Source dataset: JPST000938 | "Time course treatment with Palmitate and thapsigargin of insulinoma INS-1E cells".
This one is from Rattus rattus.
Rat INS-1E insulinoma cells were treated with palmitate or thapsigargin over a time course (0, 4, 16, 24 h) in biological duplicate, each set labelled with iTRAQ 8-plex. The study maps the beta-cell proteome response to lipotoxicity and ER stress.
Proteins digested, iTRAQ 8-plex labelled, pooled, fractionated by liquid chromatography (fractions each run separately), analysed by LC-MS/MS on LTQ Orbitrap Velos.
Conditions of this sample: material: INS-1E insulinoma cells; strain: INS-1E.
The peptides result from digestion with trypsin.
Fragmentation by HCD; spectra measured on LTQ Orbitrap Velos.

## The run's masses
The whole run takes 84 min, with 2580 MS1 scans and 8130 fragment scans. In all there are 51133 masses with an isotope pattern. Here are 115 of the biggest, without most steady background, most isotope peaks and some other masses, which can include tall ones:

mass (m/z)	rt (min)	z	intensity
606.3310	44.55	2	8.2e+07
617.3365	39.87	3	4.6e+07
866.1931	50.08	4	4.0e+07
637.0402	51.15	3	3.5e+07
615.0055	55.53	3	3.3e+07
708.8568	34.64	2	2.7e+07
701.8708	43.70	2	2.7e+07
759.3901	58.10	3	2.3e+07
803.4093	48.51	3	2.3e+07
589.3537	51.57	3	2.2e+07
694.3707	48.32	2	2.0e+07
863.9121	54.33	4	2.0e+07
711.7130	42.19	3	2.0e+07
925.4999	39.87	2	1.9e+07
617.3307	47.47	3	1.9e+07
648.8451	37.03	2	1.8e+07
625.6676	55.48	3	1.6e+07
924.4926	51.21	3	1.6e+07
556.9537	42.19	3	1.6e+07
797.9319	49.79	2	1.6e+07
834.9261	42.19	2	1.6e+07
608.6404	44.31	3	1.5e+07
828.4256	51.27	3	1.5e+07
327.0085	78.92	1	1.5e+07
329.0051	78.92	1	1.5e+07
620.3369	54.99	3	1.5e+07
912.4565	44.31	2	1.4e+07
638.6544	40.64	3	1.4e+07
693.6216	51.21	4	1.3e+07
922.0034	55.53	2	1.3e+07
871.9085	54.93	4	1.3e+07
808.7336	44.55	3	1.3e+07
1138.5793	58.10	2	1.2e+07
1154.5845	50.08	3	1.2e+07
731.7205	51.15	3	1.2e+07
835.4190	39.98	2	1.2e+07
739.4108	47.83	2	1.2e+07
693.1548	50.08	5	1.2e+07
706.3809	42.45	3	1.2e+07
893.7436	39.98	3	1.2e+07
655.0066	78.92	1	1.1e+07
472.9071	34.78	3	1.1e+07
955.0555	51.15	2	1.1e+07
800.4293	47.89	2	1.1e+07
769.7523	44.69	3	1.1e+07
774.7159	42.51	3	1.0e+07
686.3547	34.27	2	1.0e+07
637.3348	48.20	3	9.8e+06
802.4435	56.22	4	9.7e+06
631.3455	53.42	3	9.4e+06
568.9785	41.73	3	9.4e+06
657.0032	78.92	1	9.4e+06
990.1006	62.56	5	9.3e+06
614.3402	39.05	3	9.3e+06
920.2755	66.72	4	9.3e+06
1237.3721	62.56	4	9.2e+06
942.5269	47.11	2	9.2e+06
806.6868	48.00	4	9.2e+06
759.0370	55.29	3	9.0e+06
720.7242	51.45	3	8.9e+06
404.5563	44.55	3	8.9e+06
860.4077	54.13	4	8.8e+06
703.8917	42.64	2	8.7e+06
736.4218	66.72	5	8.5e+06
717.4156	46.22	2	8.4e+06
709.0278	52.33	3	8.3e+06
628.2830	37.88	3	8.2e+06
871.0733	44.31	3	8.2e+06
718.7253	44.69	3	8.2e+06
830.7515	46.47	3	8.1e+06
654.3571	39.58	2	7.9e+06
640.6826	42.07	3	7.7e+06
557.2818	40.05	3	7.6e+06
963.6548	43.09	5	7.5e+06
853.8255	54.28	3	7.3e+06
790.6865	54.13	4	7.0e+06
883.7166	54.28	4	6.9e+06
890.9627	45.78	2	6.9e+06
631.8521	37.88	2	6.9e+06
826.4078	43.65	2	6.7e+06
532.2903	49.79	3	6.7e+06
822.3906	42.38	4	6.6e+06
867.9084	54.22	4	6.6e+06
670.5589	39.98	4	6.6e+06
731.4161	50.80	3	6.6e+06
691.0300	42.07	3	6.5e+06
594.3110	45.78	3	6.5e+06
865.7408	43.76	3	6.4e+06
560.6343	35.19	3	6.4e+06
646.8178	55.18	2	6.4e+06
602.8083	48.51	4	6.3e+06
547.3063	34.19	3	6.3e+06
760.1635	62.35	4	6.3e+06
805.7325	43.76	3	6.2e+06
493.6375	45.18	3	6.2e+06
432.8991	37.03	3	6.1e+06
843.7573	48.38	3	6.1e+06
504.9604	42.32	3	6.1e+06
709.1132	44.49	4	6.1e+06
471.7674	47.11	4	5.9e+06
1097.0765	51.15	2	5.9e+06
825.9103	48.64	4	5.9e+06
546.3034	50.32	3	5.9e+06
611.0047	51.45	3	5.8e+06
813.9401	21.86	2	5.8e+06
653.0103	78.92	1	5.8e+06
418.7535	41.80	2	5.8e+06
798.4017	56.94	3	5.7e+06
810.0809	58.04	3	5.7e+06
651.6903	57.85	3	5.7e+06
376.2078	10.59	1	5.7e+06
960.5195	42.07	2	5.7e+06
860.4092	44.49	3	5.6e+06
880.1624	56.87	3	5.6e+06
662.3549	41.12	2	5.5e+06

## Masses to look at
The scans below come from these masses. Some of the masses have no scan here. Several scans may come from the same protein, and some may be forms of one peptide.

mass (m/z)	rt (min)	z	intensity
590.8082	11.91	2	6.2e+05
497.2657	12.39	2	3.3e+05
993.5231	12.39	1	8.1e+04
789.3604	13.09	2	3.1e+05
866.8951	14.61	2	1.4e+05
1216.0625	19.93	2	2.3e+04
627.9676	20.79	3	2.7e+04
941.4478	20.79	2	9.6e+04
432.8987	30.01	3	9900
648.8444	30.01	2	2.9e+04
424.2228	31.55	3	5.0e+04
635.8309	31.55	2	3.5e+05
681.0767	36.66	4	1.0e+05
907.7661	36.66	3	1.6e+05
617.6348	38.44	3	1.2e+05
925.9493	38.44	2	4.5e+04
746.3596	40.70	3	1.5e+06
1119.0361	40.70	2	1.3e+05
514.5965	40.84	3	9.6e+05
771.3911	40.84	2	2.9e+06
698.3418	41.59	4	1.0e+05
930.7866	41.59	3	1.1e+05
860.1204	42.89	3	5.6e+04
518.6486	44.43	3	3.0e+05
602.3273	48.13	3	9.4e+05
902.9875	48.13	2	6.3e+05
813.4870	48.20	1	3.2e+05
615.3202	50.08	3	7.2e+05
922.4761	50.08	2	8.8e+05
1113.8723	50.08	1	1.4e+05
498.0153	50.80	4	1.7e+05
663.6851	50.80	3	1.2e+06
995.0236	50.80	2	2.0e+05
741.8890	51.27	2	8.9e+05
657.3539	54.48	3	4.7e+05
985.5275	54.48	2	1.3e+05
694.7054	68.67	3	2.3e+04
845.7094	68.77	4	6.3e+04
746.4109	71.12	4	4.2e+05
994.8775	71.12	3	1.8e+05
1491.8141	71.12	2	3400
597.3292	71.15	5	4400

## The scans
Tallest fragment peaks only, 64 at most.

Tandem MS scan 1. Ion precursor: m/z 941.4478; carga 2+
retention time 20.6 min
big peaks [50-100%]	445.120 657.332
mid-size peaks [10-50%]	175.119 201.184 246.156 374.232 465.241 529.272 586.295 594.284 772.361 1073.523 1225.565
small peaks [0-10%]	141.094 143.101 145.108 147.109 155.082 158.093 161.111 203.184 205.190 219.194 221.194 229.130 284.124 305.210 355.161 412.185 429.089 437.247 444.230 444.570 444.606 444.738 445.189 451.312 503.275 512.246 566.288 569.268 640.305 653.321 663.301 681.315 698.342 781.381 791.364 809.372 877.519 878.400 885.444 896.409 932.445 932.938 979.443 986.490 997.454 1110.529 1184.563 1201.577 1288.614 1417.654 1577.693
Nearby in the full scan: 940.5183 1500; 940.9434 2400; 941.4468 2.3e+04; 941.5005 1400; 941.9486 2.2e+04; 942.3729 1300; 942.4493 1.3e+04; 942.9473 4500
What each peak is: 175.119 [y1] | 246.156 [y2] | 529.272 [y5] | 586.295 [y6] | 657.332 [y7] | 772.361 [y8] | 885.444 [y9] | 986.490 [y10] | 1073.523 [y11] | 1201.577 [y12] | 1288.614 [y13] | 1417.654 [y14] | 465.241 [b1] | 594.284 [b2] | 681.315 [b3] | 809.372 [b4] | 896.409 [b5] | 997.454 [b6] | 1110.529 [b7] | 1225.565 [b8] | 158.093 [y1-NH3] | 229.130 [y2-NH3] | 512.246 [y5-NH3] | 569.268 [y6-NH3] | 640.305 [y7-NH3] | 1184.563 [y12-NH3] | 663.301 [b3-H2O] | 791.364 [b4-H2O] | 878.400 [b5-H2O] | 979.443 [b6-H2O] | 437.247 [a1] | 566.288 [a2] | 653.321 [a3] | 781.381 [a4] | 932.445 [p-H2O(2+)] | 932.938 [p-NH3(2+)] | 155.082 [int GP] | 284.124 [int PGE] | 355.161 [int PGEA] | 305.210 [intact tag]
Suggested sequence: [iTRAQ8plex]-C[Carbamidomethyl]ESQSTLDAGPGEAR
Conf.: 99%
Source protein: Neuronal pentraxin-1 (Nptx1, P47971, Rattus norvegicus)

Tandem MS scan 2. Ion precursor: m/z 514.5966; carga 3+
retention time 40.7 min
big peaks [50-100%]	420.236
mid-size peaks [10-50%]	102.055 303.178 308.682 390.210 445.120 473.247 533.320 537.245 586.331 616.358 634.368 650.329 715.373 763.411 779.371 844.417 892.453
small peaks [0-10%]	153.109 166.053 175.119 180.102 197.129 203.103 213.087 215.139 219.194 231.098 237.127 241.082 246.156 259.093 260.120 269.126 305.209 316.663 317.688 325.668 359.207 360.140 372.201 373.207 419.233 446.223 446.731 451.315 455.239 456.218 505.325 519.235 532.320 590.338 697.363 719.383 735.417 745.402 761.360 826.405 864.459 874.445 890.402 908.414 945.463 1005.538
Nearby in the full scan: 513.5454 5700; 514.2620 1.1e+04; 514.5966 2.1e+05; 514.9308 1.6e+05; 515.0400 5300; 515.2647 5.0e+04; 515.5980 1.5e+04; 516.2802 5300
What each peak is: 175.119 [y1] | 246.156 [y2] | 303.178 [y3] | 390.210 [y4] | 537.245 [y5] | 269.126 [y5(2+)] | 650.329 [y6] | 325.668 [y6(2+)] | 779.371 [y7] | 908.414 [y8] | 420.236 [b1] | 533.320 [b2] | 634.368 [b3] | 763.411 [b4] | 892.453 [b5] | 1005.538 [b6] | 372.201 [y4-H2O] | 473.247 [y5-CH4SO] | 519.235 [y5-H2O] | 237.127 [y5-CH4SO(2+)] | 260.120 [y5-H2O(2+)] | 586.331 [y6-CH4SO] | 316.663 [y6-H2O(2+)] | 715.373 [y7-CH4SO] | 761.360 [y7-H2O] | 844.417 [y8-CH4SO] | 890.402 [y8-H2O] | 945.463 [y9-CH4SO] | 616.358 [b3-H2O] | 745.402 [b4-H2O] | 874.445 [b5-H2O] | 505.325 [a2] | 735.417 [a4] | 864.459 [a5] | 197.129 [int IT-H2O] | 203.103 [int TE-CO] | 213.087 [int TE-H2O] | 215.139 [int IT] | 231.098 [int TE] | 241.082 [int EE-H2O] | 259.093 [int EE] | 360.140 [int TEE] | 102.055 [immonium E] | 305.209 [intact tag]
Suggested sequence: [iTRAQ8plex]-DITEEIM[Oxidation]SGAR
Conf.: 99%
Source protein: Eukaryotic translation initiation factor 4 gamma 1 (Eif4g1, D3ZU13, Rattus norvegicus)

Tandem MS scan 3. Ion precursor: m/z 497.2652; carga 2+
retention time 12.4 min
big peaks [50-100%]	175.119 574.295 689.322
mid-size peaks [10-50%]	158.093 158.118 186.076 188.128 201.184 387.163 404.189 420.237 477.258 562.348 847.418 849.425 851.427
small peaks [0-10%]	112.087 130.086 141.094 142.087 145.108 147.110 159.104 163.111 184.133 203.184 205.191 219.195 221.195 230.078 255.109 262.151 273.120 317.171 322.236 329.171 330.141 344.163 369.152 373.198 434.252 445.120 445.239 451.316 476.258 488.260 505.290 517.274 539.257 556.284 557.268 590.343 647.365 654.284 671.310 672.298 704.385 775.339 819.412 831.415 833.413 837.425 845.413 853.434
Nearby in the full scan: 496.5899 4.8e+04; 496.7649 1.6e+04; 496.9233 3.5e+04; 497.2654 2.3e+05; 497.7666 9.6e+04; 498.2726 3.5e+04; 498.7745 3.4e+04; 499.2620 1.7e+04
What each peak is: 175.119 [y1] | 404.189 [y4] | 517.274 [y5] | 574.295 [y6] | 420.237 [b1] | 477.258 [b2] | 590.343 [b3] | 647.365 [b4] | 704.385 [b5] | 819.412 [b6] | 158.093 [y1-NH3] | 273.120 [y2-NH3] | 330.141 [y3-NH3] | 387.163 [y4-NH3] | 556.284 [y6-H2O] | 557.268 [y6-NH3] | 562.348 [a3] | 488.260 [p-H2O(2+)] | 230.078 [int GGD] | 112.087 [immonium R-NH3]
Suggested sequence: [iTRAQ8plex]-DGLGGDR
Conf.: 95%
Source protein: Metabotropic glycine receptor (Gpr158, D4A6L0, Rattus norvegicus)

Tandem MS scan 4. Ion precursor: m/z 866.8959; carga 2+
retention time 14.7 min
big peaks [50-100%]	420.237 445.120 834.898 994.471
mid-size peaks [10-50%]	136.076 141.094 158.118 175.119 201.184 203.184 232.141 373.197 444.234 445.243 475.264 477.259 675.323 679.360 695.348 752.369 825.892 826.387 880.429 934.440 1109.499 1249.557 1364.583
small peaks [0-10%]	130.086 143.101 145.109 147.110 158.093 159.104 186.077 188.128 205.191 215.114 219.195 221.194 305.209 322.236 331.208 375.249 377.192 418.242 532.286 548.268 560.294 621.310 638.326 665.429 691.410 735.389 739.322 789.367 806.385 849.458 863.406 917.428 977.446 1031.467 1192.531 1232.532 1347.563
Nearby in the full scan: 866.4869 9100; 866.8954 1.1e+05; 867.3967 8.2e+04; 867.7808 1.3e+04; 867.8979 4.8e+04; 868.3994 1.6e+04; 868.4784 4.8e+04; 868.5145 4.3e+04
What each peak is: 175.119 [y1] | 232.141 [y2] | 331.208 [y3] | 418.242 [y4] | 475.264 [y5] | 638.326 [y6] | 695.348 [y7] | 752.369 [y8] | 880.429 [y9] | 994.471 [y10] | 1109.499 [y11] | 420.237 [b1] | 477.259 [b2] | 739.322 [b4] | 158.093 [y1-NH3] | 215.114 [y2-NH3] | 863.406 [y9-NH3] | 977.446 [y10-NH3] | 1192.531 [y12-CH4SO] | 1249.557 [y13-CH4SO] | 560.294 [b3-CH4SO] | 675.323 [b4-CH4SO] | 789.367 [b5-CH4SO] | 917.428 [b6-CH4SO] | 1031.467 [b8-CH4SO] | 834.898 [p-CH4SO(2+)] | 136.076 [immonium Y] | 305.209 [intact tag]
Suggested sequence: [iTRAQ8plex]-DGM[Oxidation]DNQGGYGSVGR
Conf.: 99%
Source protein: Heterogeneous nuclear ribonucleoprotein H3 (Hnrnph3, D4ABK7, Rattus norvegicus)

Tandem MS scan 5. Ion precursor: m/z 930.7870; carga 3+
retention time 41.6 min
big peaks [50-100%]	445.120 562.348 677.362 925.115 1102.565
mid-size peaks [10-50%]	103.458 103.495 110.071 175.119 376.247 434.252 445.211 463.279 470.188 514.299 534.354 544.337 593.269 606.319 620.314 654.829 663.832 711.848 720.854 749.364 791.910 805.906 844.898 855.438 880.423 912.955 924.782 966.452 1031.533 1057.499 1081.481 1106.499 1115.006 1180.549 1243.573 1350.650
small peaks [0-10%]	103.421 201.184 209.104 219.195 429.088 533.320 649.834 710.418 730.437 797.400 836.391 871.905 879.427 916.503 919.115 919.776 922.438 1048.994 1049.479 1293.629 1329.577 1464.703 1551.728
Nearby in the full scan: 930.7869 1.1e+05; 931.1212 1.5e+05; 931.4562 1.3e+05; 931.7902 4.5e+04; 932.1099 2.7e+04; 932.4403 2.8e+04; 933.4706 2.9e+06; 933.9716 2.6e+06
What each peak is: 175.119 [y1] | 514.299 [y4] | 677.362 [y5] | 879.427 [y7] | 966.452 [y8] | 1081.481 [y9] | 1180.549 [y10] | 1293.629 [y11] | 1350.650 [y12] | 1464.703 [y13] | 1551.728 [y14] | 844.898 [y15(2+)] | 880.423 [y16(2+)] | 1115.006 [y21(2+)] | 376.247 [b1] | 463.279 [b2] | 562.348 [b3] | 730.437 [b5] | 916.503 [b7] | 1031.533 [b8] | 1102.565 [b9] | 620.314 [b10(2+)] | 663.832 [b11(2+)] | 720.854 [b12(2+)] | 749.364 [b13(2+)] | 805.906 [b14(2+)] | 855.438 [b15(2+)] | 912.955 [b16(2+)] | 1057.499 [b19(2+)] | 836.391 [y15-NH3(2+)] | 871.905 [y16-NH3(2+)] | 1106.499 [y21-NH3(2+)] | 544.337 [b3-H2O] | 654.829 [b11-H2O(2+)] | 711.848 [b12-H2O(2+)] | 797.400 [b14-NH3(2+)] | 1048.994 [b19-NH3(2+)] | 534.354 [a3] | 924.782 [p-H2O(3+)] | 925.115 [p-NH3(3+)] | 209.104 [int AH] | 470.188 [int PAGED] | 110.071 [immonium H] | 1049.479 [b19-NH3(2+) isotope]
Suggested sequence: [iTRAQ8plex]-ASVPAGEDAHSNGLVDSSDYPIER
Conf.: 99%
Source protein: GDNF-inducible zinc finger protein 1 (Gzf1, D3ZUU2, Rattus norvegicus)

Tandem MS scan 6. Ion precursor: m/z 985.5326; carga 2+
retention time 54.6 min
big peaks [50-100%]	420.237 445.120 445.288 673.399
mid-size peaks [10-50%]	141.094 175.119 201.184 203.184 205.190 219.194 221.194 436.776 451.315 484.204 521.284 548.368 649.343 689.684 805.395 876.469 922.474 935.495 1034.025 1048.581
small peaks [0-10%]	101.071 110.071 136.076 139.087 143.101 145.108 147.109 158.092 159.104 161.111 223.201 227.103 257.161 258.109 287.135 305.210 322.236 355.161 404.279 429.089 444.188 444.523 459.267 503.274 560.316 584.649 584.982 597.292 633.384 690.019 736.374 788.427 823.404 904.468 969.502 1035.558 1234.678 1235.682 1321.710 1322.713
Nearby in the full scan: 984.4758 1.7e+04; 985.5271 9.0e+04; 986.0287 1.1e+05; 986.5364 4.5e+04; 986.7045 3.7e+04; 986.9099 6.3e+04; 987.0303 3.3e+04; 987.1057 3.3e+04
What each peak is: 175.119 [y1] | 459.267 [y4] | 560.316 [y5] | 673.399 [y6] | 788.427 [y7] | 935.495 [y8] | 1048.581 [y9] | 1234.678 [y11] | 1321.710 [y12] | 420.237 [b1] | 521.284 [b2] | 649.343 [b3] | 736.374 [b4] | 823.404 [b5] | 922.474 [b6] | 1035.558 [b7] | 158.092 [y1-NH3] | 257.161 [y2-NH3] | 503.274 [b2-H2O] | 805.395 [b5-H2O] | 904.468 [b6-H2O] | 287.135 [int TGQ] | 101.071 [immonium Q] | 305.210 [intact tag] | 1235.682 [y11 isotope] | 1322.713 [y12 isotope]
Suggested sequence: [iTRAQ8plex]-DTQSSVLFDITGQVR
Conf.: 90%
Source protein: Major vault protein (Mvp, Q62667, Rattus norvegicus)

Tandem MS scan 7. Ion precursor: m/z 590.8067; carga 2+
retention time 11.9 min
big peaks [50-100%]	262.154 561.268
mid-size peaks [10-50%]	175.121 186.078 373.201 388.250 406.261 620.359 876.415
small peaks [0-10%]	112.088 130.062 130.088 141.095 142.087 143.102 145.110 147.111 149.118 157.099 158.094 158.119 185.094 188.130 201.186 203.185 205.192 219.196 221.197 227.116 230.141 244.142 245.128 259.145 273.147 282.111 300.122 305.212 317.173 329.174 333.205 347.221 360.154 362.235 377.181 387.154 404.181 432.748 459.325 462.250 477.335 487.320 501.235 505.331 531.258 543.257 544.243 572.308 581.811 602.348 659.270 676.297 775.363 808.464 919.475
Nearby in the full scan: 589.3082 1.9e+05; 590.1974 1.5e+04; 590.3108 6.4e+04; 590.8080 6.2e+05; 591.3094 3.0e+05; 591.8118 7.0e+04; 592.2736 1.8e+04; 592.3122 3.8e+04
What each peak is: 175.121 [y1] | 262.154 [y2] | 377.181 [y3] | 561.268 [y5] | 676.297 [y6] | 775.363 [y7] | 406.261 [b1] | 505.331 [b2] | 620.359 [b3] | 919.475 [b6] | 158.094 [y1-NH3] | 244.142 [y2-H2O] | 245.128 [y2-NH3] | 360.154 [y3-NH3] | 543.257 [y5-H2O] | 544.243 [y5-NH3] | 659.270 [y6-NH3] | 487.320 [b2-H2O] | 602.348 [b3-H2O] | 477.335 [a2] | 581.811 [p-H2O(2+)] | 157.099 [int PS-CO] | 185.094 [int PS] | 282.111 [int DPS-H2O] | 300.122 [int DPS] | 387.154 [int PSDS] | 112.088 [immonium R-NH3] | 305.212 [intact tag]
Suggested sequence: [iTRAQ8plex]-TVDPSDSR
Conf.: 99%
Source protein: WD repeat-containing protein 81 (Wdr81, D4A929, Rattus norvegicus)

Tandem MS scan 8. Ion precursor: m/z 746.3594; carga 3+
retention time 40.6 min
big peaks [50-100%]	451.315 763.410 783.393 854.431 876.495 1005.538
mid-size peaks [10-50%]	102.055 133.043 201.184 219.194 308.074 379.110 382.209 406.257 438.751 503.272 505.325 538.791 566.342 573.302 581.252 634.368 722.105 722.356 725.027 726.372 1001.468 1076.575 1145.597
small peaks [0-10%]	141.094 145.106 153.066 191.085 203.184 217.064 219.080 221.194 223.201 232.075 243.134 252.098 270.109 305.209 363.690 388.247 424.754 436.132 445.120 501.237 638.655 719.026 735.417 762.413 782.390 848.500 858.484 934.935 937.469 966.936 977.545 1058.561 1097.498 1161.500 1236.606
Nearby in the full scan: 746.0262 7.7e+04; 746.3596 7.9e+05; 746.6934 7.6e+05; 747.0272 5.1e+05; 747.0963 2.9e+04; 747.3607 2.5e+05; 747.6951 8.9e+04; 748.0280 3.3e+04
What each peak is: 451.315 [y1] | 566.342 [y2] | 726.372 [y3] | 363.690 [y3(2+)] | 783.393 [y4] | 854.431 [y5] | 1001.468 [y6] | 501.237 [y6(2+)] | 1161.500 [y7] | 581.252 [y7(2+)] | 406.257 [b1] | 505.325 [b2] | 634.368 [b3] | 763.410 [b4] | 876.495 [b5] | 1005.538 [b6] | 1076.575 [b7] | 1236.606 [b8] | 937.469 [y6-CH4SO] | 1097.498 [y7-CH4SO] | 858.484 [b5-H2O] | 1058.561 [b7-H2O] | 735.417 [a4] | 848.500 [a5] | 977.545 [a6] | 725.027 [p-CH4SO(3+)] | 191.085 [int M[Oxidation]A-CO] | 219.080 [int M[Oxidation]A] | 232.075 [int AC[Carbamidomethyl]] | 243.134 [int EI] | 308.074 [int C[Carbamidomethyl]M[Oxidation]] | 379.110 [int AC[Carbamidomethyl]M[Oxidation]] | 436.132 [int C[Carbamidomethyl]M[Oxidation]AG] | 102.055 [immonium E] | 133.043 [immonium C(cam)] | 305.209 [intact tag]
Suggested sequence: [iTRAQ8plex]-TVEEIEAC[Carbamidomethyl]M[Oxidation]AGC[Carbamidomethyl]DK[iTRAQ8plex]
Conf.: 99%
Source protein: Xaa-Pro dipeptidase (Pepd, Q5I0D7, Rattus norvegicus)

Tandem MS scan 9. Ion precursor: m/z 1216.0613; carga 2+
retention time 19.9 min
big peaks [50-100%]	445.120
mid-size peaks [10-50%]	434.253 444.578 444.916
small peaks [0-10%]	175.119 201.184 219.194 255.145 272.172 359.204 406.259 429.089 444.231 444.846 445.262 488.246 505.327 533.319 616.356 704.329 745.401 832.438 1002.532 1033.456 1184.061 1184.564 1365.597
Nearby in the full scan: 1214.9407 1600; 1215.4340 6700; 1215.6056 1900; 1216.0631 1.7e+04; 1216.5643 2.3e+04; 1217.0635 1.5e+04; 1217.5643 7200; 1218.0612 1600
What each peak is: 175.119 [y1] | 272.172 [y2] | 359.204 [y3] | 488.246 [y4] | 704.329 [y6] | 1033.456 [y10] | 1365.597 [y14] | 434.253 [b1] | 533.319 [b2] | 255.145 [y2-NH3] | 616.356 [b3-CH4SO] | 745.401 [b4-CH4SO] | 832.438 [b5-CH4SO] | 1002.532 [b7-CH4SO] | 406.259 [a1] | 505.327 [a2] | 1184.061 [p-CH4SO(2+)] | 1184.564 [p-CH4SO(2+) isotope]
Suggested sequence: [iTRAQ8plex]-EVM[Oxidation]ESAVGTSSGSGQSEESPR
Conf.: 90%
Source protein: F-box protein 28 (Fbxo28, F7EV56, Rattus norvegicus)

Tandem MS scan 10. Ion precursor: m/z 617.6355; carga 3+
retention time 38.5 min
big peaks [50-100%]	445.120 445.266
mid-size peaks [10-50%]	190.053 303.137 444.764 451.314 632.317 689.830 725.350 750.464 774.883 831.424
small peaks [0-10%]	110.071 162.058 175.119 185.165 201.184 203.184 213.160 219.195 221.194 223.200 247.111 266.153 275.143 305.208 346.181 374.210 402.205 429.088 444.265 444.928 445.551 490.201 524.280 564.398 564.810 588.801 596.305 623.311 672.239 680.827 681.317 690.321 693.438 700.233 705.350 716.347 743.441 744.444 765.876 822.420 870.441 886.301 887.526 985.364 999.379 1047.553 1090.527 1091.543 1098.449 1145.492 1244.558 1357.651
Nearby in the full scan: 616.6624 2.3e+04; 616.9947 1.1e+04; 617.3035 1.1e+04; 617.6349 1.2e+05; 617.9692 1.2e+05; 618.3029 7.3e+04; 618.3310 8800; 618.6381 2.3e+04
What each peak is: 451.314 [y1] | 564.398 [y2] | 693.438 [y3] | 750.464 [y4] | 887.526 [y5] | 444.265 [y5(2+)] | 1047.553 [y6] | 524.280 [y6(2+)] | 588.801 [y7(2+)] | 632.317 [y8(2+)] | 689.830 [y9(2+)] | 725.350 [y10(2+)] | 774.883 [y11(2+)] | 831.424 [y12(2+)] | 190.053 [b1] | 303.137 [b2] | 402.205 [b3] | 623.311 [y8-H2O(2+)] | 680.827 [y9-H2O(2+)] | 681.317 [y9-NH3(2+)] | 716.347 [y10-H2O(2+)] | 765.876 [y11-H2O(2+)] | 822.420 [y12-H2O(2+)] | 162.058 [a1] | 275.143 [a2] | 374.210 [a3] | 596.305 [p-CH4SO(3+)] | 185.165 [int IV-CO] | 213.160 [int IV] | 110.071 [immonium H] | 305.208 [intact tag] | 690.321 [y9(2+) isotope]
Suggested sequence: [Acetyl]-M[Oxidation]IVADSEC[Carbamidomethyl]HGEIK[iTRAQ8plex]
Conf.: 99%
Source protein: RCG31441 (Sesn2, A0A8I5Y865, Rattus norvegicus)

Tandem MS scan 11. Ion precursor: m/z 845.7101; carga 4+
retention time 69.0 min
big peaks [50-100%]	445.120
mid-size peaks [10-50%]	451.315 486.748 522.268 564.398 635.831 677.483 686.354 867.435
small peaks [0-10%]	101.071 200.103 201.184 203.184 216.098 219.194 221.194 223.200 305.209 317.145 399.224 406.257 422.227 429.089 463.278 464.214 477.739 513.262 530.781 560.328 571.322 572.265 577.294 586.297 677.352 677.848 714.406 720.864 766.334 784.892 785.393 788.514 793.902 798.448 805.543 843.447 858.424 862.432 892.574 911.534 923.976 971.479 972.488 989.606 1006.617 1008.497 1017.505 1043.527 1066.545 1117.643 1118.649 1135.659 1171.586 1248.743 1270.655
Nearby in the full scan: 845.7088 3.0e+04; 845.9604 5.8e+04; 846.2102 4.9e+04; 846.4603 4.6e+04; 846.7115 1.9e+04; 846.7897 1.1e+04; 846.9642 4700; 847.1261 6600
What each peak is: 451.315 [y1] | 564.398 [y2] | 677.483 [y3] | 805.543 [y4] | 892.574 [y5] | 1006.617 [y6] | 1135.659 [y7] | 1248.743 [y8] | 406.257 [b1] | 463.278 [b2] | 560.328 [b3] | 714.406 [b5] | 843.447 [b6] | 972.488 [b7] | 1043.527 [b8] | 1171.586 [b9] | 1270.655 [b10] | 788.514 [y4-NH3] | 1117.643 [y7-H2O] | 317.145 [int TSQ] | 399.224 [int IADV] | 464.214 [int TSQF] | 101.071 [immonium Q] | 305.209 [intact tag] | 1118.649 [y7-H2O isotope]
Suggested sequence: [iTRAQ8plex]-TGPPGEEAQVTSQFIADVIENSQIIK[iTRAQ8plex]
Conf.: 99%
Source protein: Exosome complex component RRP43 (Exosc8, A6JVC8, Rattus norvegicus)

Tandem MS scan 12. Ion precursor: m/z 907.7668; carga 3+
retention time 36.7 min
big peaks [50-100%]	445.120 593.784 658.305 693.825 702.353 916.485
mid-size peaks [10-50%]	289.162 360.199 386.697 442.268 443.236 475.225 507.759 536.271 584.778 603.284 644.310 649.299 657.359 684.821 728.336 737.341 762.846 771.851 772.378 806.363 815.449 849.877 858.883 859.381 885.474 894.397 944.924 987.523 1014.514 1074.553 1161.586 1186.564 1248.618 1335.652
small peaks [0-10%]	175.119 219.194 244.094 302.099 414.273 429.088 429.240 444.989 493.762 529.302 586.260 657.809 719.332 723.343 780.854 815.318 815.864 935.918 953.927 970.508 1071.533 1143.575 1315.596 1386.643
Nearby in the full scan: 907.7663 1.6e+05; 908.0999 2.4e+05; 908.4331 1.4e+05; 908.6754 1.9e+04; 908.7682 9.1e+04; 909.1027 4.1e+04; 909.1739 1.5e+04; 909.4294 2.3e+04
What each peak is: 175.119 [y1] | 289.162 [y3] | 360.199 [y4] | 475.225 [y5] | 603.284 [y6] | 702.353 [y7] | 916.485 [y9] | 987.523 [y10] | 1074.553 [y11] | 1161.586 [y12] | 1248.618 [y13] | 1335.652 [y14] | 442.268 [b1] | 529.302 [b2] | 657.359 [b3] | 772.378 [b4] | 386.697 [b4(2+)] | 885.474 [b5] | 443.236 [b5(2+)] | 1014.514 [b6] | 507.759 [b6(2+)] | 1071.533 [b7] | 536.271 [b7(2+)] | 1186.564 [b8] | 593.784 [b8(2+)] | 1315.596 [b9] | 658.305 [b9(2+)] | 1386.643 [b10] | 693.825 [b10(2+)] | 737.341 [b11(2+)] | 780.854 [b12(2+)] | 953.927 [b16(2+)] | 586.260 [y6-NH3] | 1143.575 [y12-H2O] | 584.778 [b8-H2O(2+)] | 649.299 [b9-H2O(2+)] | 684.821 [b10-H2O(2+)] | 728.336 [b11-H2O(2+)] | 771.851 [b12-H2O(2+)] | 815.864 [b13-NH3(2+)] | 858.883 [b14-H2O(2+)] | 859.381 [b14-NH3(2+)] | 894.397 [b15-H2O(2+)] | 944.924 [b16-H2O(2+)] | 414.273 [a1] | 244.094 [int QD] | 302.099 [int EGD]
Suggested sequence: [iTRAQ8plex]-HSQDLEGDEASSSSATIVQDAGGR
Conf.: 99%
Source protein: Nesprin-2 (Syne2, A0A8I5ZNW6, Rattus norvegicus)

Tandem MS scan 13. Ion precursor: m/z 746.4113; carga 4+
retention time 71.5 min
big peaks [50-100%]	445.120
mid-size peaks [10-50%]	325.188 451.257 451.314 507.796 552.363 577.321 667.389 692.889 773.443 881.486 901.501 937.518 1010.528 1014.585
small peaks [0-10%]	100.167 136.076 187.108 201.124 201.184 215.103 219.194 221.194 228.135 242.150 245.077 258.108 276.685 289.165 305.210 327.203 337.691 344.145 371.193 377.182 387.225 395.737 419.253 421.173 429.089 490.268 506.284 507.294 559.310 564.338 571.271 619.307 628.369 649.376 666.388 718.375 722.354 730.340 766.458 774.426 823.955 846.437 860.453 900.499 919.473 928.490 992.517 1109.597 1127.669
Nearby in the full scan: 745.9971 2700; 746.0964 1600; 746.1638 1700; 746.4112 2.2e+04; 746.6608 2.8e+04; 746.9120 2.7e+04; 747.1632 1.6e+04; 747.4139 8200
What each peak is: 451.314 [y1] | 552.363 [y2] | 276.685 [y2(2+)] | 667.389 [y3] | 766.458 [y4] | 881.486 [y5] | 1010.528 [y6] | 1109.597 [y7] | 419.253 [b1] | 506.284 [b2] | 577.321 [b3] | 773.443 [b5] | 901.501 [b6] | 1014.585 [b7] | 1127.669 [b8] | 649.376 [y3-H2O] | 992.517 [y6-H2O] | 919.473 [y13-H2O(2+)] | 559.310 [b3-H2O] | 187.108 [int DV-CO] | 215.103 [int DV] | 228.135 [int VQ] | 242.150 [int QI] | 245.077 [int ED] | 258.108 [int QE] | 325.188 [int PVQ] | 327.203 [int VNL] | 344.145 [int VED] | 371.193 [int LQE] | 377.182 [int YVN] | 421.173 [int QEY] | 490.268 [int YVNL] | 136.076 [immonium Y] | 305.210 [intact tag] | 507.294 [b2 isotope]
Suggested sequence: [iTRAQ8plex]-NSAPVQILQEYVNLVEDVDTK[iTRAQ8plex]
Conf.: 99%
Source protein: Spermatogenesis-defective protein 39 homolog (Vipas39, Q5PQN6, Rattus norvegicus)

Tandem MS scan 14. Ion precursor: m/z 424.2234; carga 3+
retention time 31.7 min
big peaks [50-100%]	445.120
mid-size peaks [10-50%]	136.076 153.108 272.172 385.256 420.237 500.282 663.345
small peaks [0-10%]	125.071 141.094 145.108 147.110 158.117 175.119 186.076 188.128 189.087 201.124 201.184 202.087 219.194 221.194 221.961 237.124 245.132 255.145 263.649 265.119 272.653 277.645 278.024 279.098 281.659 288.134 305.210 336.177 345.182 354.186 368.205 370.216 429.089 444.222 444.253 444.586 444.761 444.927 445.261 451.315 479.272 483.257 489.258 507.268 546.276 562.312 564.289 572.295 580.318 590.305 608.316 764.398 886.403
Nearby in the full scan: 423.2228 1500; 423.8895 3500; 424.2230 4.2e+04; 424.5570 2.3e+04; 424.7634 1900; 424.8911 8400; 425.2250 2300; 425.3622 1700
What each peak is: 175.119 [y1] | 272.172 [y2] | 385.256 [y3] | 500.282 [y4] | 663.345 [y5] | 764.398 [y6] | 420.237 [b1] | 507.268 [b2] | 608.316 [b3] | 886.403 [b5] | 255.145 [y2-NH3] | 483.257 [y4-NH3] | 489.258 [b2-H2O] | 590.305 [b3-H2O] | 479.272 [a2] | 580.318 [a3] | 189.087 [int ST] | 237.124 [int TY-CO] | 265.119 [int TY] | 279.098 [int YD] | 136.076 [immonium Y] | 305.210 [intact tag]
Suggested sequence: [iTRAQ8plex]-DSTYDLPR
Conf.: 99%
Source protein: GRB2-associated-binding protein 2 (Gab2, Q9EQH1, Rattus norvegicus)

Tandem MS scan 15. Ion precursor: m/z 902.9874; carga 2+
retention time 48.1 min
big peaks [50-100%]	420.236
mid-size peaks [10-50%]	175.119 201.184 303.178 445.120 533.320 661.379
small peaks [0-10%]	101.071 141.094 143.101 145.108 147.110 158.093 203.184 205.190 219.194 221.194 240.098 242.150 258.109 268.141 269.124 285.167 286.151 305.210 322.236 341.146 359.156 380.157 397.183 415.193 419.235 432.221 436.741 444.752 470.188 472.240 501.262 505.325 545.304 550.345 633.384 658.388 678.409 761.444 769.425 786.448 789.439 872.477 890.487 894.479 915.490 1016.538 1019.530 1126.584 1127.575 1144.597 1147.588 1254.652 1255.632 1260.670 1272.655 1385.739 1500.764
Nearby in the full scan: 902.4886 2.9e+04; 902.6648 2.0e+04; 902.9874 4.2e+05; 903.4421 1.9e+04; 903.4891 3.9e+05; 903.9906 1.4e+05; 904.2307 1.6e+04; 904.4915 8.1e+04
What each peak is: 175.119 [y1] | 303.178 [y2] | 432.221 [y3] | 545.304 [y4] | 658.388 [y5] | 786.448 [y6] | 915.490 [y7] | 1016.538 [y8] | 1144.597 [y9] | 1272.655 [y10] | 1385.739 [y11] | 420.236 [b1] | 533.320 [b2] | 661.379 [b3] | 789.439 [b4] | 890.487 [b5] | 1019.530 [b6] | 1147.588 [b7] | 1260.670 [b8] | 158.093 [y1-NH3] | 285.167 [y2-H2O] | 286.151 [y2-NH3] | 415.193 [y3-NH3] | 769.425 [y6-NH3] | 1126.584 [y9-H2O] | 1127.575 [y9-NH3] | 1254.652 [y10-H2O] | 1255.632 [y10-NH3] | 872.477 [b5-H2O] | 505.325 [a2] | 633.384 [a3] | 761.444 [a4] | 894.479 [p-NH3(2+)] | 240.098 [int EQ-H2O] | 242.150 [int IQ] | 258.109 [int EQ] | 341.146 [int QTE-H2O] | 359.156 [int QTE] | 472.240 [int TEQL] | 101.071 [immonium Q] | 305.210 [intact tag]
Suggested sequence: [iTRAQ8plex]-DIQQTEQLIEQR
Conf.: 99%
Source protein: Spectrin repeat containing nuclear envelope protein 1 (Syne1, A0ABK0LEP2, Rattus norvegicus)

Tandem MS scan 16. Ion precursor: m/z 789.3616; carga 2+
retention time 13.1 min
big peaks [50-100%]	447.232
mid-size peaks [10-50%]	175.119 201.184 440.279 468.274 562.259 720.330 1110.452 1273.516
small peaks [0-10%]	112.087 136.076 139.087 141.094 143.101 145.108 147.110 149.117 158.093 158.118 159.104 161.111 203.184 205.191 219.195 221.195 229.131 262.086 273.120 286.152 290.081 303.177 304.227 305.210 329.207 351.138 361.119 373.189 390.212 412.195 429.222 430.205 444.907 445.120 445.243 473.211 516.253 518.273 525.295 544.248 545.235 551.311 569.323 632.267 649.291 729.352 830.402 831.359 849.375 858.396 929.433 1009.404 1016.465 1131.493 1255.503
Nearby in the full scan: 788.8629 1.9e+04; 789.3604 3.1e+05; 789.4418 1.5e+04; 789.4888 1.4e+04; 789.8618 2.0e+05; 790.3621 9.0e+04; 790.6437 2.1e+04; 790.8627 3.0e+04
What each peak is: 175.119 [y1] | 303.177 [y3] | 390.212 [y4] | 447.232 [y5] | 562.259 [y6] | 649.291 [y7] | 720.330 [y8] | 849.375 [y9] | 1009.404 [y10] | 1110.452 [y11] | 468.274 [b1] | 569.323 [b2] | 729.352 [b3] | 858.396 [b4] | 929.433 [b5] | 1016.465 [b6] | 1131.493 [b7] | 158.093 [y1-NH3] | 229.131 [y2-NH3] | 286.152 [y3-NH3] | 373.189 [y4-NH3] | 429.222 [y5-H2O] | 430.205 [y5-NH3] | 544.248 [y6-H2O] | 545.235 [y6-NH3] | 273.120 [y6-NH3(2+)] | 632.267 [y7-NH3] | 831.359 [y9-H2O] | 551.311 [b2-H2O] | 440.279 [a1] | 830.402 [a4] | 262.086 [int TC[Carbamidomethyl]] | 290.081 [int C[Carbamidomethyl]E] | 361.119 [int C[Carbamidomethyl]EA] | 112.087 [immonium R-NH3] | 136.076 [immonium Y] | 305.210 [intact tag]
Suggested sequence: [iTRAQ8plex]-YTC[Carbamidomethyl]EASN[Deamidated]GSGAR
Conf.: 99%
Source protein: Myosin light chain kinase, smooth muscle (Mylk, D3ZFU9, Rattus norvegicus)

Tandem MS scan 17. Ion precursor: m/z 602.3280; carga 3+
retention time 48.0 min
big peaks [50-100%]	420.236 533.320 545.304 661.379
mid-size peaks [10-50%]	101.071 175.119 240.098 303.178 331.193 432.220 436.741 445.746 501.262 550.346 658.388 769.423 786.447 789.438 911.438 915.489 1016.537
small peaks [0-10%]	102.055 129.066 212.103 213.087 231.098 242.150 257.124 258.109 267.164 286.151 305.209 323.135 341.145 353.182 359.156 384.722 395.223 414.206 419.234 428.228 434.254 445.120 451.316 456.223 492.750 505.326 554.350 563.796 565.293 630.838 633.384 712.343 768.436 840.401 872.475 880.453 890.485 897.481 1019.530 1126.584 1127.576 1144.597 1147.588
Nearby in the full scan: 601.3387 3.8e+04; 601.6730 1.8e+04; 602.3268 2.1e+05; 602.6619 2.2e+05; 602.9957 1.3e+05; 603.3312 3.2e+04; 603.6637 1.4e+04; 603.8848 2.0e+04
Same neutral mass as scan 15, in a different charge state and at about the same time. Shared peaks include scan 15's y2, y3, y4, y5, y6, y7, y8 and y9.
What each peak is: 175.119 [y1] | 303.178 [y2] | 432.220 [y3] | 545.304 [y4] | 658.388 [y5] | 786.447 [y6] | 915.489 [y7] | 1016.537 [y8] | 1144.597 [y9] | 420.236 [b1] | 533.320 [b2] | 661.379 [b3] | 789.438 [b4] | 890.485 [b5] | 1019.530 [b6] | 1147.588 [b7] | 286.151 [y2-NH3] | 414.206 [y3-H2O] | 768.436 [y6-H2O] | 769.423 [y6-NH3] | 384.722 [y6-H2O(2+)] | 897.481 [y7-H2O] | 1126.584 [y9-H2O] | 1127.576 [y9-NH3] | 563.796 [y9-H2O(2+)] | 872.475 [b5-H2O] | 505.326 [a2] | 633.384 [a3] | 213.087 [int TE-H2O] | 231.098 [int TE] | 240.098 [int EQ-H2O] | 242.150 [int IQ] | 257.124 [int QQ] | 258.109 [int EQ] | 341.145 [int QTE-H2O] | 359.156 [int QTE] | 101.071 [immonium Q] | 102.055 [immonium E] | 305.209 [intact tag]
Suggested sequence: [iTRAQ8plex]-DIQQTEQLIEQR
Conf.: 99%
Source protein: Spectrin repeat containing nuclear envelope protein 1 (Syne1, A0ABK0LEP2, Rattus norvegicus)

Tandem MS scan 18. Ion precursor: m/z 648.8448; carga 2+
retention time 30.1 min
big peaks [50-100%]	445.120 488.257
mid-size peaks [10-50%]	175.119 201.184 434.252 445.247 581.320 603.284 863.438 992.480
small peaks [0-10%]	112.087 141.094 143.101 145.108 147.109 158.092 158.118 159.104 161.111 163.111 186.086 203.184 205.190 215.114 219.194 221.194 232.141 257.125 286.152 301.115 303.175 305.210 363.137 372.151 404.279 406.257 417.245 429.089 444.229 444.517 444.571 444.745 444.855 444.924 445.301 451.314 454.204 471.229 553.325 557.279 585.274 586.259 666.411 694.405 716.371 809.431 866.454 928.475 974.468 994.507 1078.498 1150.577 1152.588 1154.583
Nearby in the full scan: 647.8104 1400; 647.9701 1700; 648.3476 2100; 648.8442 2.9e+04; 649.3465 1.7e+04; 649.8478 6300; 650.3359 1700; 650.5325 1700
What each peak is: 175.119 [y1] | 232.141 [y2] | 303.175 [y3] | 488.257 [y5] | 603.284 [y6] | 716.371 [y7] | 863.438 [y8] | 434.252 [b1] | 581.320 [b2] | 694.405 [b3] | 809.431 [b4] | 866.454 [b5] | 994.507 [b6] | 158.092 [y1-NH3] | 215.114 [y2-NH3] | 286.152 [y3-NH3] | 471.229 [y5-NH3] | 585.274 [y6-H2O] | 586.259 [y6-NH3] | 406.257 [a1] | 553.325 [a2] | 666.411 [a3] | 186.086 [int GQ] | 257.125 [int GQA] | 301.115 [int DGQ] | 372.151 [int DGQA] | 112.087 [immonium R-NH3] | 305.210 [intact tag]
Suggested sequence: [iTRAQ8plex]-EFIDGQAGR
Conf.: 99%
Source protein: Nesprin-2 (Syne2, A0A8I5ZNW6, Rattus norvegicus)

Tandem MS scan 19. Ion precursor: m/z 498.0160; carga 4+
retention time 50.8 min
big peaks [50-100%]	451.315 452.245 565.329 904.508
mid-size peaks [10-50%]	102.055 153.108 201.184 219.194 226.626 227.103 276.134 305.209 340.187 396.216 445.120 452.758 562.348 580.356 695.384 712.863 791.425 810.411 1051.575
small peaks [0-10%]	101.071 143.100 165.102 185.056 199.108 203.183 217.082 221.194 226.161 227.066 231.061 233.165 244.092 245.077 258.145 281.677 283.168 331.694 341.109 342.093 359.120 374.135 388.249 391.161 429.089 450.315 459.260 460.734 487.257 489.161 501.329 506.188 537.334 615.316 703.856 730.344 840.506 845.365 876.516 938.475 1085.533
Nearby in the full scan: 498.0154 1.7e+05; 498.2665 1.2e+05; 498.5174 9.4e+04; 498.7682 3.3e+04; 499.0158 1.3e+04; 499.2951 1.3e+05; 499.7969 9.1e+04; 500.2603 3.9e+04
What each peak is: 451.315 [y1] | 226.161 [y1(2+)] | 580.356 [y2] | 695.384 [y3] | 810.411 [y4] | 938.475 [y5] | 1085.533 [y6] | 712.863 [y9(2+)] | 452.245 [b1] | 565.329 [b2] | 791.425 [b4] | 904.508 [b5] | 1051.575 [b6] | 562.348 [y2-H2O] | 281.677 [y2-H2O(2+)] | 460.734 [y5-H2O(2+)] | 703.856 [y9-H2O(2+)] | 501.329 [b2-CH4SO] | 840.506 [b5-CH4SO] | 537.334 [a2] | 876.516 [a5] | 199.108 [int PE-CO] | 217.082 [int DE-CO] | 227.066 [int DE-H2O] | 227.103 [int PE] | 231.061 [int DD] | 244.092 [int QD] | 245.077 [int DE] | 276.134 [int FQ] | 340.187 [int LPE] | 359.120 [int QDD] | 391.161 [int FQD] | 487.257 [int PELF] | 506.188 [int FQDD] | 615.316 [int PELFQ] | 730.344 [int PELFQD] | 101.071 [immonium Q] | 102.055 [immonium E] | 305.209 [intact tag]
Suggested sequence: [iTRAQ8plex]-M[Oxidation]LPELFQDDEK[iTRAQ8plex]
Conf.: 99%
Source protein: Unconventional myosin-Va (Myo5a, Q9QYF3, Rattus norvegicus)

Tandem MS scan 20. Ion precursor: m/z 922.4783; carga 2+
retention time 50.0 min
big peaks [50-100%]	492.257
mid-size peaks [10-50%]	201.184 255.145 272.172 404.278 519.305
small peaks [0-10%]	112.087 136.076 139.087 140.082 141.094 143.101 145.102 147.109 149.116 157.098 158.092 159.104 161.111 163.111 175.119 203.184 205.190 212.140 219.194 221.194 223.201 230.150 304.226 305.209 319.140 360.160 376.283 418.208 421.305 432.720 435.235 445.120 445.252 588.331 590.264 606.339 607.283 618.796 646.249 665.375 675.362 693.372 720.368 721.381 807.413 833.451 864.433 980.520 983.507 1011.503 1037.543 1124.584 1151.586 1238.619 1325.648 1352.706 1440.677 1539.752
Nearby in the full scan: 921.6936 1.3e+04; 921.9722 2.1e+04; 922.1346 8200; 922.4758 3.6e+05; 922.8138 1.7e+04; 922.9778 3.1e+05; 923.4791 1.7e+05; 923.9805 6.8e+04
What each peak is: 175.119 [y1] | 272.172 [y2] | 435.235 [y3] | 492.257 [y4] | 607.283 [y5] | 720.368 [y6] | 833.451 [y7] | 980.520 [y8] | 1037.543 [y9] | 1151.586 [y10] | 1238.619 [y11] | 1325.648 [y12] | 1440.677 [y13] | 404.278 [b1] | 519.305 [b2] | 606.339 [b3] | 693.372 [b4] | 807.413 [b5] | 864.433 [b6] | 1011.503 [b7] | 1124.584 [b8] | 1352.706 [b10] | 158.092 [y1-NH3] | 255.145 [y2-NH3] | 418.208 [y3-NH3] | 588.331 [b3-H2O] | 675.362 [b4-H2O] | 376.283 [a1] | 665.375 [a4] | 983.507 [a7] | 319.140 [int NGF] | 112.087 [immonium R-NH3] | 136.076 [immonium Y] | 305.209 [intact tag] | 721.381 [y6 isotope]
Suggested sequence: [iTRAQ8plex]-VDSSNGFLIDGYPR
Conf.: 99%
Source protein: Adenylate kinase isoenzyme 1 (Ak1, P39069, Rattus norvegicus)

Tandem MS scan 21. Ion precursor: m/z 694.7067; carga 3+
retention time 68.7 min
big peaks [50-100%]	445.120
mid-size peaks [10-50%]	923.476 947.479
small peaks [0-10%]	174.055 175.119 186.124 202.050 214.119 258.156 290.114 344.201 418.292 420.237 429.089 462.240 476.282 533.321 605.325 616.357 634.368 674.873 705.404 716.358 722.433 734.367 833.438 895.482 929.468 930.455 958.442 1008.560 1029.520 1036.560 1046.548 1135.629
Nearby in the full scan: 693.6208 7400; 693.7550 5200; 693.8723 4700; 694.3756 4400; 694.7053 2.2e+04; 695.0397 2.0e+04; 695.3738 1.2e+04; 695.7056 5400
What each peak is: 175.119 [y1] | 476.282 [y4] | 605.325 [y5] | 734.367 [y6] | 833.438 [y7] | 947.479 [y8] | 1046.548 [y9] | 420.237 [b1] | 533.321 [b2] | 634.368 [b3] | 705.404 [b4] | 923.476 [b5] | 1036.560 [b6] | 1135.629 [b7] | 258.156 [y2-H2O] | 186.124 [y3-H2O(2+)] | 716.358 [y6-H2O] | 929.468 [y8-H2O] | 930.455 [y8-NH3] | 1029.520 [y9-NH3] | 616.357 [b3-H2O] | 895.482 [a5] | 1008.560 [a6]
Suggested sequence: [iTRAQ8plex]-DITAW[Dioxidation]LVNVEESLTR
Conf.: 90%
Source protein: Spectrin repeat containing nuclear envelope protein 1 (Syne1, A0ABK0LEP2, Rattus norvegicus)

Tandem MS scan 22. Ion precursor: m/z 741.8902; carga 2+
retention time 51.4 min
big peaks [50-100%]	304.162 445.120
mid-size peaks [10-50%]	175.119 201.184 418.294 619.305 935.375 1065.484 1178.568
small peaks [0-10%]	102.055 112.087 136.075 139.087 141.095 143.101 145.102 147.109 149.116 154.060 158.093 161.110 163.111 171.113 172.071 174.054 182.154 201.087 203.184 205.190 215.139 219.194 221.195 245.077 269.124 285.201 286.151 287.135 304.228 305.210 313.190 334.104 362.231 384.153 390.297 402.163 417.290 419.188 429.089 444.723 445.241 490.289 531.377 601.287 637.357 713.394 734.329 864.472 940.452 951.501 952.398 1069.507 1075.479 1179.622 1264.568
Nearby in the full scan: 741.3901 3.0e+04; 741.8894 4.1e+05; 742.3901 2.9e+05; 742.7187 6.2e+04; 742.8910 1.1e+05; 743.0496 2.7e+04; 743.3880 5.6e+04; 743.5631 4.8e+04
What each peak is: 175.119 [y1] | 304.162 [y2] | 419.188 [y3] | 619.305 [y5] | 734.329 [y6] | 952.398 [y7] | 1065.484 [y8] | 418.294 [b1] | 531.377 [b2] | 864.472 [b4] | 951.501 [b5] | 1179.622 [b7] | 158.093 [y1-NH3] | 286.151 [y2-H2O] | 287.135 [y2-NH3] | 402.163 [y3-NH3] | 601.287 [y5-H2O] | 935.375 [y7-NH3] | 390.297 [a1] | 245.077 [int DE] | 334.104 [int W[Dioxidation]D] | 102.055 [immonium E] | 112.087 [immonium R-NH3] | 305.210 [intact tag]
Suggested sequence: [iTRAQ8plex]-LIW[Dioxidation]DSLDER
Conf.: 90%
Source protein: Dystonin (Dst, A0A8I5ZQD4, Rattus norvegicus)

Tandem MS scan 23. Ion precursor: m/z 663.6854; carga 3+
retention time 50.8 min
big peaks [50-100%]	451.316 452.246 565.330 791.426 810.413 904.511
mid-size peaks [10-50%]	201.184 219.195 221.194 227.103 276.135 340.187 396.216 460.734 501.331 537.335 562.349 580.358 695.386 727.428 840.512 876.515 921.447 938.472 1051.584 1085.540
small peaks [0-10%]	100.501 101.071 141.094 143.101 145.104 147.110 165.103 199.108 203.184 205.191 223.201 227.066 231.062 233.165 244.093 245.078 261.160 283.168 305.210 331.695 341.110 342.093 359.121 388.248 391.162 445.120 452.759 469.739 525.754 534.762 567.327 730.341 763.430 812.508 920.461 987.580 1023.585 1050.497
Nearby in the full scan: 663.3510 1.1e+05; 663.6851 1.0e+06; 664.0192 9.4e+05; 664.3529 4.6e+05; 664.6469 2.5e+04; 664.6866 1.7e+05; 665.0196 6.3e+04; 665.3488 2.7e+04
The same neutral mass as scan 19, in a different charge state and at about the same time. The peaks in common include that scan's b5, b6, y1, y2, y3, y4, y5 and y6.
What each peak is: 451.316 [y1] | 580.358 [y2] | 695.386 [y3] | 810.413 [y4] | 938.472 [y5] | 469.739 [y5(2+)] | 1085.540 [y6] | 452.246 [b1] | 565.330 [b2] | 791.426 [b4] | 904.511 [b5] | 1051.584 [b6] | 562.349 [y2-H2O] | 920.461 [y5-H2O] | 921.447 [y5-NH3] | 460.734 [y5-H2O(2+)] | 534.762 [y6-NH3(2+)] | 501.331 [b2-CH4SO] | 727.428 [b4-CH4SO] | 840.512 [b5-CH4SO] | 987.580 [b6-CH4SO] | 537.335 [a2] | 763.430 [a4] | 876.515 [a5] | 1023.585 [a6] | 199.108 [int PE-CO] | 227.066 [int DE-H2O] | 227.103 [int PE] | 231.062 [int DD] | 233.165 [int LF-CO] | 244.093 [int QD] | 245.078 [int DE] | 261.160 [int LF] | 276.135 [int FQ] | 340.187 [int LPE] | 359.121 [int QDD] | 391.162 [int FQD] | 730.341 [int PELFQD] | 101.071 [immonium Q] | 305.210 [intact tag]
Suggested sequence: [iTRAQ8plex]-M[Oxidation]LPELFQDDEK[iTRAQ8plex]
Conf.: 99%
Source protein: Unconventional myosin-Va (Myo5a, Q9QYF3, Rattus norvegicus)

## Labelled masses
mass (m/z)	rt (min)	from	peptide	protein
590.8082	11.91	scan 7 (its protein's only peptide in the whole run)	[iTRAQ8plex]-TVDPSDSR	Wdr81 (rests on one peptide)
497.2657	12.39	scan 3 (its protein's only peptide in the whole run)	[iTRAQ8plex]-DGLGGDR	Gpr158 (rests on one peptide)
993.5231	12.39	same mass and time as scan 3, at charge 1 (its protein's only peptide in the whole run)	[iTRAQ8plex]-DGLGGDR	Gpr158 (rests on one peptide)
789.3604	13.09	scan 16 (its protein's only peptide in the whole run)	[iTRAQ8plex]-YTC[Carbamidomethyl]EASN[Deamidated]GSGAR	Mylk (rests on one peptide)
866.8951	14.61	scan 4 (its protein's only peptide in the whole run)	[iTRAQ8plex]-DGM[Oxidation]DNQGGYGSVGR	Hnrnph3 (rests on one peptide)
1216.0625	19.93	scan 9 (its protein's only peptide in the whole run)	[iTRAQ8plex]-EVM[Oxidation]ESAVGTSSGSGQSEESPR	Fbxo28 (rests on one peptide)
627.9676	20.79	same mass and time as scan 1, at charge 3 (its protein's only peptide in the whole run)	[iTRAQ8plex]-C[Carbamidomethyl]ESQSTLDAGPGEAR	Nptx1 (rests on one peptide)
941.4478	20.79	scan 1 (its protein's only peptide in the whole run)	[iTRAQ8plex]-C[Carbamidomethyl]ESQSTLDAGPGEAR	Nptx1 (rests on one peptide)
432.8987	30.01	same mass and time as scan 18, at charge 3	[iTRAQ8plex]-EFIDGQAGR	Syne2
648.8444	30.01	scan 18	[iTRAQ8plex]-EFIDGQAGR	Syne2
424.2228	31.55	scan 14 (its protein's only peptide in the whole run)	[iTRAQ8plex]-DSTYDLPR	Gab2 (rests on one peptide)
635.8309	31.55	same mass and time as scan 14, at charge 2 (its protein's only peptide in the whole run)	[iTRAQ8plex]-DSTYDLPR	Gab2 (rests on one peptide)
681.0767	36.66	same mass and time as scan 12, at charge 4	[iTRAQ8plex]-HSQDLEGDEASSSSATIVQDAGGR	Syne2
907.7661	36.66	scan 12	[iTRAQ8plex]-HSQDLEGDEASSSSATIVQDAGGR	Syne2
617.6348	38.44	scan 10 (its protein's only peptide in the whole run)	[Acetyl]-M[Oxidation]IVADSEC[Carbamidomethyl]HGEIK[iTRAQ8plex]	Sesn2 (rests on one peptide)
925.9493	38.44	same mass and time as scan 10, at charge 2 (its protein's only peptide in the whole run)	[Acetyl]-M[Oxidation]IVADSEC[Carbamidomethyl]HGEIK[iTRAQ8plex]	Sesn2 (rests on one peptide)
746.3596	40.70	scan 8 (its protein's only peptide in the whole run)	[iTRAQ8plex]-TVEEIEAC[Carbamidomethyl]M[Oxidation]AGC[Carbamidomethyl]DK[iTRAQ8plex]	Pepd (rests on one peptide)
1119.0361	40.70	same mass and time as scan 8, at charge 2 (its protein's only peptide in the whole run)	[iTRAQ8plex]-TVEEIEAC[Carbamidomethyl]M[Oxidation]AGC[Carbamidomethyl]DK[iTRAQ8plex]	Pepd (rests on one peptide)
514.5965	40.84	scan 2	[iTRAQ8plex]-DITEEIM[Oxidation]SGAR	Eif4g1
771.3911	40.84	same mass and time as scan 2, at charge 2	[iTRAQ8plex]-DITEEIM[Oxidation]SGAR	Eif4g1
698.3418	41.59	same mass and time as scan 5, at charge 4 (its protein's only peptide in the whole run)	[iTRAQ8plex]-ASVPAGEDAHSNGLVDSSDYPIER	Gzf1 (rests on one peptide)
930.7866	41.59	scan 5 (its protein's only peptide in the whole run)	[iTRAQ8plex]-ASVPAGEDAHSNGLVDSSDYPIER	Gzf1 (rests on one peptide)
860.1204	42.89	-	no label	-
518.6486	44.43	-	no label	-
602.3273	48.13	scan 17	[iTRAQ8plex]-DIQQTEQLIEQR	Syne1
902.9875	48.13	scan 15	[iTRAQ8plex]-DIQQTEQLIEQR	Syne1
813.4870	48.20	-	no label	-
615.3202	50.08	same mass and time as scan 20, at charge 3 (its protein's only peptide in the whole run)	[iTRAQ8plex]-VDSSNGFLIDGYPR	Ak1 (rests on one peptide)
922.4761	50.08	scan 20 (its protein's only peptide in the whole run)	[iTRAQ8plex]-VDSSNGFLIDGYPR	Ak1 (rests on one peptide)
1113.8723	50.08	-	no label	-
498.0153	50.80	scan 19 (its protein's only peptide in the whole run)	[iTRAQ8plex]-M[Oxidation]LPELFQDDEK[iTRAQ8plex]	Myo5a (rests on one peptide)
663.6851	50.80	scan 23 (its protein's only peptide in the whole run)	[iTRAQ8plex]-M[Oxidation]LPELFQDDEK[iTRAQ8plex]	Myo5a (rests on one peptide)
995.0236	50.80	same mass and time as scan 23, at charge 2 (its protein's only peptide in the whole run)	[iTRAQ8plex]-M[Oxidation]LPELFQDDEK[iTRAQ8plex]	Myo5a (rests on one peptide)
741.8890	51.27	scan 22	[iTRAQ8plex]-LIW[Dioxidation]DSLDER	Dst
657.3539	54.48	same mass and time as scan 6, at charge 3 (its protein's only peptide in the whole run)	[iTRAQ8plex]-DTQSSVLFDITGQVR	Mvp (rests on one peptide)
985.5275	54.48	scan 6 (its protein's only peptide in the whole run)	[iTRAQ8plex]-DTQSSVLFDITGQVR	Mvp (rests on one peptide)
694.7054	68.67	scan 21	[iTRAQ8plex]-DITAW[Dioxidation]LVNVEESLTR	Syne1
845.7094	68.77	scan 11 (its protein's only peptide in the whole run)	[iTRAQ8plex]-TGPPGEEAQVTSQFIADVIENSQIIK[iTRAQ8plex]	Exosc8 (rests on one peptide)
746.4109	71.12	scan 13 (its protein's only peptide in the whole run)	[iTRAQ8plex]-NSAPVQILQEYVNLVEDVDTK[iTRAQ8plex]	Vipas39 (rests on one peptide)
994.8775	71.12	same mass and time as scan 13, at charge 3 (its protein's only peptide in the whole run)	[iTRAQ8plex]-NSAPVQILQEYVNLVEDVDTK[iTRAQ8plex]	Vipas39 (rests on one peptide)
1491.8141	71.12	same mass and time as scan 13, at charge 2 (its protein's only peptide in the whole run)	[iTRAQ8plex]-NSAPVQILQEYVNLVEDVDTK[iTRAQ8plex]	Vipas39 (rests on one peptide)
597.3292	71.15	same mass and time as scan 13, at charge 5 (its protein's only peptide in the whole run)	[iTRAQ8plex]-NSAPVQILQEYVNLVEDVDTK[iTRAQ8plex]	Vipas39 (rests on one peptide)

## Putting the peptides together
- Scans 12 and 18: 2 peptides of Nesprin-2 (Syne2, A0A8I5ZNW6, Rattus norvegicus). These scans cover residues 4143-4166 and 5776-5784 of its 6900 residues.
- Scans 15, 17 and 21: 2 peptides of Spectrin repeat containing nuclear envelope protein 1 (Syne1, A0ABK0LEP2, Rattus norvegicus). These scans cover residues 2303-2317 and 4098-4109 of its 8820 residues.